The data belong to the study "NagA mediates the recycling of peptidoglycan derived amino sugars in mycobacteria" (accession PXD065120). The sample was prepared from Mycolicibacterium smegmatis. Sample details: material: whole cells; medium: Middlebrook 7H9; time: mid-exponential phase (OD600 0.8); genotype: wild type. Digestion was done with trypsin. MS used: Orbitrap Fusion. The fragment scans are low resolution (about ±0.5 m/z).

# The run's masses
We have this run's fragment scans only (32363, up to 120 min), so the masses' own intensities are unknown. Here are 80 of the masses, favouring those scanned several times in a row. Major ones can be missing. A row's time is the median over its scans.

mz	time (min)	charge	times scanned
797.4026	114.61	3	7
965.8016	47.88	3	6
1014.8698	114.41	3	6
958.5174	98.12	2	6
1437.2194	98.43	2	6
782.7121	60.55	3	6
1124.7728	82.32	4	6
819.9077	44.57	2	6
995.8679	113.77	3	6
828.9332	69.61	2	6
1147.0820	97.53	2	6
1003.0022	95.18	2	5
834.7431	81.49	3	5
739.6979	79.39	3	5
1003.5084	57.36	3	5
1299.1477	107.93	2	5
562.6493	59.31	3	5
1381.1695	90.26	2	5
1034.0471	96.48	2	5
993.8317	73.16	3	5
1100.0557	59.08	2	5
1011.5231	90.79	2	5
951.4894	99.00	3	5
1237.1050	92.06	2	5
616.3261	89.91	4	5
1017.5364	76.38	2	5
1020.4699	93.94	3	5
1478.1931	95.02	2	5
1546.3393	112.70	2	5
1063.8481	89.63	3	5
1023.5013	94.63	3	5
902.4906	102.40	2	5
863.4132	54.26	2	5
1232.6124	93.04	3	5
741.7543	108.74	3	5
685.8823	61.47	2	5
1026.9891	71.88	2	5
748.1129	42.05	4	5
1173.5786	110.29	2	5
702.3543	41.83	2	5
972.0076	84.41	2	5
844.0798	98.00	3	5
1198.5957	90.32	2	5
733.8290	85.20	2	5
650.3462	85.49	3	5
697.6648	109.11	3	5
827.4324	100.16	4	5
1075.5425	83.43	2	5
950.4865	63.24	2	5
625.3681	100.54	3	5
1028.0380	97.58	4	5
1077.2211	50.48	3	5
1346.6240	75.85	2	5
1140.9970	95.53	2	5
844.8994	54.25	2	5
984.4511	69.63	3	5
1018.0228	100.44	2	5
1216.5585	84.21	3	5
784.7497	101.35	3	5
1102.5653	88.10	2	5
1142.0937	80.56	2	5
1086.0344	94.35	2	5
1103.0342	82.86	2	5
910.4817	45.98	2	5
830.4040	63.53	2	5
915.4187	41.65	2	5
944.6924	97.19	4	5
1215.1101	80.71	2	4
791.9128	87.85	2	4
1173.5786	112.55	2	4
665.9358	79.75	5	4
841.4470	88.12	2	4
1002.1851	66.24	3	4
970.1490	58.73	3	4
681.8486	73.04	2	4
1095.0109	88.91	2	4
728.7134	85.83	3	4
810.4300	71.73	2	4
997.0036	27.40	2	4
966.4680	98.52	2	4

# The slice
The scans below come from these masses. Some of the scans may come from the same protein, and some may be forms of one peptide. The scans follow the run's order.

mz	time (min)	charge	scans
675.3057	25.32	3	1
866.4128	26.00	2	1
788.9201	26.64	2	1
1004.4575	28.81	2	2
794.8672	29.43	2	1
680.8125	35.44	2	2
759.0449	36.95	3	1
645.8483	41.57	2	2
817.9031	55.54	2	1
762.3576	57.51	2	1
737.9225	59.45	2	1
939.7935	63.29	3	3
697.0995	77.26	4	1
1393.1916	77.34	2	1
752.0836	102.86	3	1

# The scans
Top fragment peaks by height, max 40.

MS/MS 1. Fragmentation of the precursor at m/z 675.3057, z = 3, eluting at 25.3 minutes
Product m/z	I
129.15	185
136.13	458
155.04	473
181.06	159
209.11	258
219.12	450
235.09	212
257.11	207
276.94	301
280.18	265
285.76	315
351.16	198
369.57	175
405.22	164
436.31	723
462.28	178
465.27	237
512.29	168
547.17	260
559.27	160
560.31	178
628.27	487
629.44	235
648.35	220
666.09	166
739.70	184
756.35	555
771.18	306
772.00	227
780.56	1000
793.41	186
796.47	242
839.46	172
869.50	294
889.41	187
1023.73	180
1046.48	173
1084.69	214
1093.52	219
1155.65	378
Assignments: 136.13: immonium Y, 219.12: a2, 462.28: y4, 547.17: y9^2+, 559.27: y5-H2O, 560.31: y5-NH3, 739.70: y13^2+, 793.41: y7, 796.47: y14^2+, 889.41: y16^2+, 1093.52: y9
Best candidate: M[Oxidation]VGELEAGKHYDTDAESR
P(correct): 90%
From: Protein translocase subunit SecA 2 (secA2, A0QYG9)

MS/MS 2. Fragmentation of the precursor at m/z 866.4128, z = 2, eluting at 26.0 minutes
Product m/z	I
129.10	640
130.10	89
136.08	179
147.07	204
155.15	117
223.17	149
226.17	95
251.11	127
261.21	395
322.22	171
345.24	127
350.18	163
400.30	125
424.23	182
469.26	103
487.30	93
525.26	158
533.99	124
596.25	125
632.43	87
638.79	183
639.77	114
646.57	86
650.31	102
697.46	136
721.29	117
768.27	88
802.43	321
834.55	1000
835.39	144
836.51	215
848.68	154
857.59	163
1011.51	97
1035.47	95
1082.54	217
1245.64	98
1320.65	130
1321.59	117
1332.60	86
Assignments: 129.10: y1-H2O, 136.08: immonium Y, 147.07: y1, 261.21: y2, 400.30: b4, 424.23: y3, 469.26: b5-H2O, 487.30: b5, 525.26: y4, 596.25: y5, 632.43: b6-H2O, 650.31: b6, 697.46: y6, 721.29: b7, 768.27: y7, 802.43: y15^2+, 836.51: b8, 857.59: prec-H2O^2+, 1011.51: y9, 1035.47: b10, 1082.54: y10, 1245.64: y11, 1332.60: y12
Best candidate: KAAESYADQATATYNK
P(correct): 99%
From: HBHA-like protein (MSMEG_0919, Q3I5Q7)

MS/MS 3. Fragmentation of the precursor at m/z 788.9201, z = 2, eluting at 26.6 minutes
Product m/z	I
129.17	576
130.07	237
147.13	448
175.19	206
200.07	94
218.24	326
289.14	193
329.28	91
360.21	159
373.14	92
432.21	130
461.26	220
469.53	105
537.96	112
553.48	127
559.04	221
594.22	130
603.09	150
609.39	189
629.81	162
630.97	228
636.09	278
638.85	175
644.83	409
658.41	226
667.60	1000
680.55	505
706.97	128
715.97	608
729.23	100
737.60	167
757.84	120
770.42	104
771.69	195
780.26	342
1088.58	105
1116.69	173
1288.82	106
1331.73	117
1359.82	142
Assignments: 129.17: y1-H2O, 147.13: y1, 200.07: y2-H2O, 218.24: y2, 289.14: y3, 360.21: y4, 373.14: b3, 461.26: y5, 559.04: b9^2+, 603.09: y11^2+, 609.39: b10^2+, 644.83: b11^2+, 658.41: y12-H2O^2+, 667.60: y12^2+, 680.55: b12^2+, 715.97: b13^2+ or y13-H2O^2+, 737.60: y7, 780.26: prec-H2O^2+, 1088.58: a9, 1116.69: b9, 1288.82: b11, 1331.73: a12, 1359.82: b12
Best candidate: KDEPDRVYITAAAK
P(correct): 99%
From: Protein translocase subunit SecA 2 (secA2, A0QYG9)

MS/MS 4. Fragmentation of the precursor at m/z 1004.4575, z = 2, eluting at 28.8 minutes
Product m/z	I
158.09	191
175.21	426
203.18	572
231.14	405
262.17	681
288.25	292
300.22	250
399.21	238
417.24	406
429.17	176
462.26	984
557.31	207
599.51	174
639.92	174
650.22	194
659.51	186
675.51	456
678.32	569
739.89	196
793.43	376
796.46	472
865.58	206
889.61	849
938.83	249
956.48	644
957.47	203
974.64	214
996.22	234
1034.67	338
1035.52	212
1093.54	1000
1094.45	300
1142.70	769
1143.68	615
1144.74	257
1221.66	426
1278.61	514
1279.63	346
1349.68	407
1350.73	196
Relative to scan 1, the neutral mass is about 15.99 Da lighter. The peaks in common include scan 1's y4, y7, y9, y13^2+, y14^2+ and y16^2+.
Assignments: 158.09: y1-NH3, 175.21: y1, 203.18: a2, 231.14: b2, 262.17: y2, 288.25: b3, 399.21: b4-H2O, 417.24: b4, 462.26: y4, 599.51: b11-H2O^2+, 639.92: y11^2+, 659.51: b6, 675.51: y12^2+, 678.32: y6, 739.89: y13^2+, 793.43: y7, 796.46: y14^2+, 889.61: y16^2+, 956.48: y8, 957.47: y8 M+1, 1034.67: b10-H2O, 1093.54: y9, 1094.45: y9 M+1, 1221.66: y10, 1278.61: y11, 1279.63: y11 M+1, 1349.68: y12, 1350.73: y12 M+1
Best candidate: MVGELEAGKHYDTDAESR
P(correct): 99%
From: Protein translocase subunit SecA 2 (secA2, A0QYG9)

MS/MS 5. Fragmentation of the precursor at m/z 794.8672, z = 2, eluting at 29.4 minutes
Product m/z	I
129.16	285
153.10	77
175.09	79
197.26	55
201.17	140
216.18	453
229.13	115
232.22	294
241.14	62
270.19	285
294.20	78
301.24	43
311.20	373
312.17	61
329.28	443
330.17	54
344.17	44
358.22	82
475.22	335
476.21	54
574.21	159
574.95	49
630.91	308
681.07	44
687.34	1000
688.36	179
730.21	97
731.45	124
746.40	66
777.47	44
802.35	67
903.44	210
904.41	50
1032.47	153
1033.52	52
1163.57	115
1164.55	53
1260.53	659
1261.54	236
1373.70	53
Assignments: 175.09: y1, 216.18: b2, 232.22: y2, 301.24: a3, 311.20: b3-H2O, 329.28: b3, 344.17: y7^2+, 475.22: y5, 476.21: y5 M+1, 630.91: y12^2+, 687.34: y7, 688.36: y7 M+1, 802.35: y8, 903.44: y9, 904.41: y9 M+1, 1032.47: y10, 1033.52: y10 M+1, 1163.57: y11, 1164.55: y11 M+1, 1260.53: y12, 1261.54: y12 M+1, 1373.70: y13
Best candidate: SKLPMETDPDAGDGR
P(correct): 99%
From: Protein translocase subunit SecA 2 (secA2, A0QYG9)

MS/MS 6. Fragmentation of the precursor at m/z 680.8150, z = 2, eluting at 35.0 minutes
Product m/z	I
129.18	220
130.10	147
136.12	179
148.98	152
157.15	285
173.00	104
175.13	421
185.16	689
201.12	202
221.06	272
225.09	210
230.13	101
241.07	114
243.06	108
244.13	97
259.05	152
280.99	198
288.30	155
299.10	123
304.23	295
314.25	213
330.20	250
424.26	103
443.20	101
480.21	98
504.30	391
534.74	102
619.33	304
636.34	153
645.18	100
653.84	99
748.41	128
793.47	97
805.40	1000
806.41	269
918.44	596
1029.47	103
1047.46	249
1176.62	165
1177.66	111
Assignments: 157.15: a2 or y1-H2O, 175.13: y1, 185.16: b2, 304.23: y2, 314.25: b3, 443.20: b4, 504.30: y4, 619.33: y5, 748.41: y6, 805.40: y7, 806.41: y7 M+1, 918.44: y8, 1029.47: y9-H2O, 1047.46: y9, 1176.62: y10, 1177.66: y10 M+1
Best candidate: LAEELGEDAEER
P(correct): 99%
From: Protein translocase subunit SecA 2 (secA2, A0QYG9)

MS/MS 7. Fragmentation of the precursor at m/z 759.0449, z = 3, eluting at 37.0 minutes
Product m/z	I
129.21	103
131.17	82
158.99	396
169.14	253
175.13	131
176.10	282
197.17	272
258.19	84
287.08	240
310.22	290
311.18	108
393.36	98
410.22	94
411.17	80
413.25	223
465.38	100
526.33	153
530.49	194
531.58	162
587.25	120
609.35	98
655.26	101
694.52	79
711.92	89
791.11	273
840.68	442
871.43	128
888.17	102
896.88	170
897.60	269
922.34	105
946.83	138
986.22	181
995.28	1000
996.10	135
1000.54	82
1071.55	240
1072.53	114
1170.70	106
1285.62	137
Assignments: 129.21: y1-H2O, 131.17: a2, 158.99: b2, 258.19: y2-H2O, 287.08: b3, 413.25: y3, 526.33: y4, 655.26: y5, 711.92: y12^2+, 791.11: y14^2+, 840.68: y15^2+, 871.43: y7, 888.17: y16-H2O^2+, 896.88: y16^2+, 946.83: y17^2+, 986.22: y18-H2O^2+, 995.28: y18^2+, 1000.54: y8 or b19^2+, 1071.55: y9, 1072.53: y9 M+1, 1170.70: y10, 1285.62: y11
Best candidate: TGQPVLVGTHDVAESEELHEK
P(correct): 99%
From: Protein translocase subunit SecA 2 (secA2, A0QYG9)

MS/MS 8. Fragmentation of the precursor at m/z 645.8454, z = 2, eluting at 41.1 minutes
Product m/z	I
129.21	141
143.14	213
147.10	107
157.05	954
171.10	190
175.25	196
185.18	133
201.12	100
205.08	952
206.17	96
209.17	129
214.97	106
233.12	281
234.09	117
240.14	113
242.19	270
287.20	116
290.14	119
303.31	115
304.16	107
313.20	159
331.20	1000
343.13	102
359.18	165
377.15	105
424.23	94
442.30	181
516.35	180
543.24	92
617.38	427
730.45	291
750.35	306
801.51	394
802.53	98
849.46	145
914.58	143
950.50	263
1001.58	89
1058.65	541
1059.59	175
Assignments: 143.14: a2, 157.05: y1-H2O, 171.10: b2, 175.25: y1, 242.19: b3, 303.31: y3, 313.20: a4, 424.23: b5-H2O, 442.30: b5, 750.35: y7, 849.46: y8, 950.50: y9, 1059.59: b11
Best candidate: LGAVTVSTQMAGR
P(correct): 99%
From: Protein translocase subunit SecA 2 (secA2, A0QYG9)

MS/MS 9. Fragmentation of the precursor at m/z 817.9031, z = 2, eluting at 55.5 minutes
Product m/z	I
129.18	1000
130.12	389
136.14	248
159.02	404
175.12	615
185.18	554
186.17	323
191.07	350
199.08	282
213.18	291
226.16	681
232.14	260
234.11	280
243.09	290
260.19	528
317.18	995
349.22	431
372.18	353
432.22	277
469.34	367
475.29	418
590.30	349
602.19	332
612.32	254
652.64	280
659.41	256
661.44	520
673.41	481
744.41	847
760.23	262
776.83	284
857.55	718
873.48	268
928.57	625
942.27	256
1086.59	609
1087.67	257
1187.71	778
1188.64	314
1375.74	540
Assignments: 175.12: y1, 232.14: a2, 243.09: b2-NH3, 260.19: b2, 317.18: b3, 602.19: y5, 673.41: y6, 744.41: y7, 857.55: y8, 873.48: b9-H2O, 928.57: y9, 1086.59: y11, 1087.67: y11 M+1, 1187.71: y12, 1188.64: y12 M+1, 1375.74: y14
Best candidate: VC[Carbamidomethyl]GMTGTALAAGEQLR
P(correct): 99%
From: Protein translocase subunit SecA 2 (secA2, A0QYG9)

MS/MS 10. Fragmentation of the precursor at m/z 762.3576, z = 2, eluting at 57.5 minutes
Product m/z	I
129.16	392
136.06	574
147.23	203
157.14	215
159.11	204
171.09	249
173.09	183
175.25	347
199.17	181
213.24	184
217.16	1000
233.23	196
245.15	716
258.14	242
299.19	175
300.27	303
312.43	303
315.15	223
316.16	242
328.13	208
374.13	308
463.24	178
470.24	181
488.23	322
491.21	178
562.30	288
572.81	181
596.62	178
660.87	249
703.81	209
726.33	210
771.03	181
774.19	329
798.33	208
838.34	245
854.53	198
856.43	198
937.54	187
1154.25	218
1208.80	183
Assignments: 129.16: y1-H2O, 147.23: y1, 217.16: a2, 245.15: b2, 299.19: b3-NH3, 315.15: y3-H2O, 316.16: b3, 470.24: b5-H2O, 488.23: b5, 491.21: y5, 562.30: y6, 838.34: y8, 937.54: y9
Best candidate: MLAGDVVEM[Oxidation]ATGEGK
P(correct): 99%
From: Protein translocase subunit SecA 2 (secA2, A0QYG9)

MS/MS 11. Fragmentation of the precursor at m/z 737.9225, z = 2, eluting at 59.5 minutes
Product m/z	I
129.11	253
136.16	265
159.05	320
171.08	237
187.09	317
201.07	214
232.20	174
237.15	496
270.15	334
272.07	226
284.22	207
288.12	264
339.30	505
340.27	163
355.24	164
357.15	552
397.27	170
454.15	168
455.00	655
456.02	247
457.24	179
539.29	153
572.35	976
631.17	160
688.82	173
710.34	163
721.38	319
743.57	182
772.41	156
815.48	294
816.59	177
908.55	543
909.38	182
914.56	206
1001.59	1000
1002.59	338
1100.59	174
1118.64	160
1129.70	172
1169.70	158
Assignments: 171.08: b2, 270.15: b3, 288.12: y2, 357.15: b4, 397.27: y7-H2O^2+, 454.15: b5, 455.00: y8^2+, 539.29: a6, 908.55: y8, 909.38: y8 M+1, 1100.59: y10-H2O, 1118.64: y10, 1169.70: b12-H2O
Best candidate: LGVSPIPPNTPNIR
P(correct): 90%
From: Protein translocase subunit SecA 2 (secA2, A0QYG9)

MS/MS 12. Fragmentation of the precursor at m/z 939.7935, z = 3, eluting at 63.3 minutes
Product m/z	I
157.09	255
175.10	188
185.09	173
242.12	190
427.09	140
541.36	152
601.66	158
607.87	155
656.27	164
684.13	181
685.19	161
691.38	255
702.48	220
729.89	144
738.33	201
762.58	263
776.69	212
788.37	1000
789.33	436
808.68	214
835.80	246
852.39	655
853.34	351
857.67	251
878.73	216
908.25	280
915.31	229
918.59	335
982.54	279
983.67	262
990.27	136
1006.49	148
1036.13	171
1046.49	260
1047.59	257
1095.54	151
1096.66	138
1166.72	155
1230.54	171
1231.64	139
Assignments: 157.09: a2 or y1-H2O, 175.10: y1, 185.09: b2, 242.12: b3, 656.27: b20^3+, 702.48: b14^2+, 738.33: y7-NH3 or b15^2+, 808.68: y17^2+, 852.39: y8, 853.34: y8 M+1, 878.73: y26^3+, 915.31: y19^2+ or b19^2+, 1046.49: y10, 1230.54: y12, 1231.64: y12 M+1
Best candidate: ALGM[Oxidation]DEDKLNVSGGAIALGHPFGM[Oxidation]TGAR
P(correct): 90%
From: Beta-ketoadipyl CoA thiolase (MSMEG_5273, A0R2Y1)

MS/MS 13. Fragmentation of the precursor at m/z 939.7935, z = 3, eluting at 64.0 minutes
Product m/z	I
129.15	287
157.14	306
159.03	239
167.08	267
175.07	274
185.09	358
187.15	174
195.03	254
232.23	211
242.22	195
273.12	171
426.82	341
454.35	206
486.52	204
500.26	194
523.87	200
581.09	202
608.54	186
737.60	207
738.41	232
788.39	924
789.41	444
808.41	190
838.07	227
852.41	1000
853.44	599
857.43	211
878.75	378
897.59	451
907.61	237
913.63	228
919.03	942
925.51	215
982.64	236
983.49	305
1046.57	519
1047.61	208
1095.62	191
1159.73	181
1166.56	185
The same precursor as scan 12. Recurring here: scan 12's b2, b3, y1, y8, y10, y17^2+ and y26^3+.
Assignments: 157.14: a2 or y1-H2O, 167.08: b2-H2O, 175.07: y1, 185.09: b2, 242.22: b3, 426.82: y8^2+, 523.87: y10^2+, 737.60: b22^3+ or b15^2+, 808.41: y17^2+, 852.41: y8, 853.44: y8 M+1, 878.75: y26^3+, 983.49: b20^2+, 1046.57: y10, 1047.61: y10 M+1, 1159.73: y11
Best candidate: ALGM[Oxidation]DEDKLNVSGGAIALGHPFGM[Oxidation]TGAR
P(correct): 90%
From: Beta-ketoadipyl CoA thiolase (MSMEG_5273, A0R2Y1)

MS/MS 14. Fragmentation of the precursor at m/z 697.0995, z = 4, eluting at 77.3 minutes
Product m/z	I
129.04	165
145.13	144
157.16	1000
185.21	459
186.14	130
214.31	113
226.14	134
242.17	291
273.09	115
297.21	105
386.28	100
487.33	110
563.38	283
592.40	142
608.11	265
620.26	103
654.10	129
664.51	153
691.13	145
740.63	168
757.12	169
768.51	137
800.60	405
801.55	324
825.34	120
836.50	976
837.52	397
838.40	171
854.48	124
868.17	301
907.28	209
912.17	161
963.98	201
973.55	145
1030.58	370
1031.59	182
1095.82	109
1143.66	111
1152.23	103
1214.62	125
Relative to scan 12, this peptide measures about 31.99 Da lighter. Recurring here: scan 12's b2 and b3. Moved by the same mass, divided by the ion's charge: that scan's y26^3+ to 868.17.
Assignments: 157.16: a2 or y1-H2O, 185.21: b2, 214.31: a3, 242.17: b3, 386.28: y4-H2O, 487.33: b9^2+ or y9^2+, 592.40: y6, 608.11: y12^2+, 664.51: y13^2+, 691.13: y14-H2O^2+, 757.12: y16^2+, 800.60: y17^2+, 836.50: y8, 837.52: y8 M+1, 868.17: y26^3+, 907.28: y19^2+ or b19^2+, 963.98: y20^2+, 973.55: y9 or b9, 1030.58: y10, 1031.59: y10 M+1, 1143.66: y11, 1214.62: y12
Best candidate: ALGMDEDKLNVSGGAIALGHPFGMTGAR
P(correct): 90%
From: Beta-ketoadipyl CoA thiolase (MSMEG_5273, A0R2Y1)

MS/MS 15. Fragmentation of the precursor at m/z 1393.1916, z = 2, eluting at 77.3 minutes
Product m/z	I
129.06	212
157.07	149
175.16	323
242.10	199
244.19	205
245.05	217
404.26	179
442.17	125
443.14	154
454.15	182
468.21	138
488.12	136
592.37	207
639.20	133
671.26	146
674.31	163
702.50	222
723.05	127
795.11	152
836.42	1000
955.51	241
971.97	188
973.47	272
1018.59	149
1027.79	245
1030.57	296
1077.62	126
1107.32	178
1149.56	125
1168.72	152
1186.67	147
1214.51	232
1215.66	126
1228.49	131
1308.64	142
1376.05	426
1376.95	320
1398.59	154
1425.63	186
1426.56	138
The same neutral mass as scan 14, at another charge and at about the same time. Recurring here: that scan's b3, y6, y8, y10 and y12.
Assignments: 157.07: a2 or y1-H2O, 175.16: y1, 242.10: b3, 404.26: y4, 488.12: b5, 592.37: y6, 836.42: y8, 955.51: b9-H2O or y9-H2O, 973.47: y9 or b9, 1018.59: y21-H2O^2+, 1027.79: y21^2+, 1030.57: y10, 1149.56: y23^2+, 1168.72: b11-H2O, 1186.67: b11, 1214.51: y12, 1215.66: y12 M+1, 1398.59: y14
Best candidate: ALGMDEDKLNVSGGAIALGHPFGMTGAR
P(correct): 90%
From: Beta-ketoadipyl CoA thiolase (MSMEG_5273, A0R2Y1)

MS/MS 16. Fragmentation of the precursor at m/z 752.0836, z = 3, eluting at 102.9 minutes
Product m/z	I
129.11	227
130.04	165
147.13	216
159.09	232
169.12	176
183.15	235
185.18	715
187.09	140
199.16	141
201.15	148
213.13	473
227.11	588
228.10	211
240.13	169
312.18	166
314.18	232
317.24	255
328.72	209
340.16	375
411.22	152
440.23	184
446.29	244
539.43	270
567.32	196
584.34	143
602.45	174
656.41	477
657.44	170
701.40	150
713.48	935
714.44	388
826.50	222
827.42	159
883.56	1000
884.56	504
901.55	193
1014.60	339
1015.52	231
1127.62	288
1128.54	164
Assignments: 129.11: y1-H2O, 147.13: y1, 159.09: y3^2+, 185.18: a2, 201.15: b4^2+, 213.13: b2, 317.24: y3, 328.72: y6^2+, 440.23: b5-H2O, 446.29: y4, 539.43: b6-H2O, 656.41: y6, 657.44: y6 M+1, 701.40: b8, 713.48: y7, 714.44: y7 M+1, 826.50: y8, 883.56: y9, 884.56: y9 M+1, 901.55: b10, 1014.60: y10, 1015.52: y10 M+1, 1127.62: b12 or y11
Best candidate: IVSTGVSGLSPEIMGLGPIEAVK
P(correct): 99%
From: Beta-ketoadipyl CoA thiolase (MSMEG_5273, A0R2Y1)

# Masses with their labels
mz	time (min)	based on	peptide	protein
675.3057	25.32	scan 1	M[Oxidation]VGELEAGKHYDTDAESR	secA2
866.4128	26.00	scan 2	KAAESYADQATATYNK	HBHA-like protein (Q3I5Q7)
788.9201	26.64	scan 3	KDEPDRVYITAAAK	secA2
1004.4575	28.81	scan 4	MVGELEAGKHYDTDAESR	secA2
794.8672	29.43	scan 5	SKLPMETDPDAGDGR	secA2
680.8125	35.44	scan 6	LAEELGEDAEER	secA2
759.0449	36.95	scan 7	TGQPVLVGTHDVAESEELHEK	secA2
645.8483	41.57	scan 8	LGAVTVSTQMAGR	secA2
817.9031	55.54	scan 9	VC[Carbamidomethyl]GMTGTALAAGEQLR	secA2
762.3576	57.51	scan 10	MLAGDVVEM[Oxidation]ATGEGK	secA2
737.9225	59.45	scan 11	LGVSPIPPNTPNIR	secA2
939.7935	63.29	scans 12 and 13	ALGM[Oxidation]DEDKLNVSGGAIALGHPFGM[Oxidation]TGAR	Beta-ketoadipyl CoA thiolase (A0R2Y1)
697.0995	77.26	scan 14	ALGMDEDKLNVSGGAIALGHPFGMTGAR	Beta-ketoadipyl CoA thiolase (A0R2Y1)
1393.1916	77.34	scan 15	ALGMDEDKLNVSGGAIALGHPFGMTGAR	Beta-ketoadipyl CoA thiolase (A0R2Y1)
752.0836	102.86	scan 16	IVSTGVSGLSPEIMGLGPIEAVK	Beta-ketoadipyl CoA thiolase (A0R2Y1)

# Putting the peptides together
- Scans 1, 3, 4, 5, 6, 7, 8, 9, 10 and 11: 9 peptides of Protein translocase subunit SecA 2 (secA2, A0QYG9). These scans cover residues 101-115, 248-265, 376-391, 396-423, 437-457, 486-498, 573-587 and 657-668 of its 784 residues.
- Scans 12, 13, 14, 15 and 16: 2 peptides of Beta-ketoadipyl CoA thiolase (MSMEG_5273, A0R2Y1). These scans cover residues 287-309 and 341-368 of its 405 residues.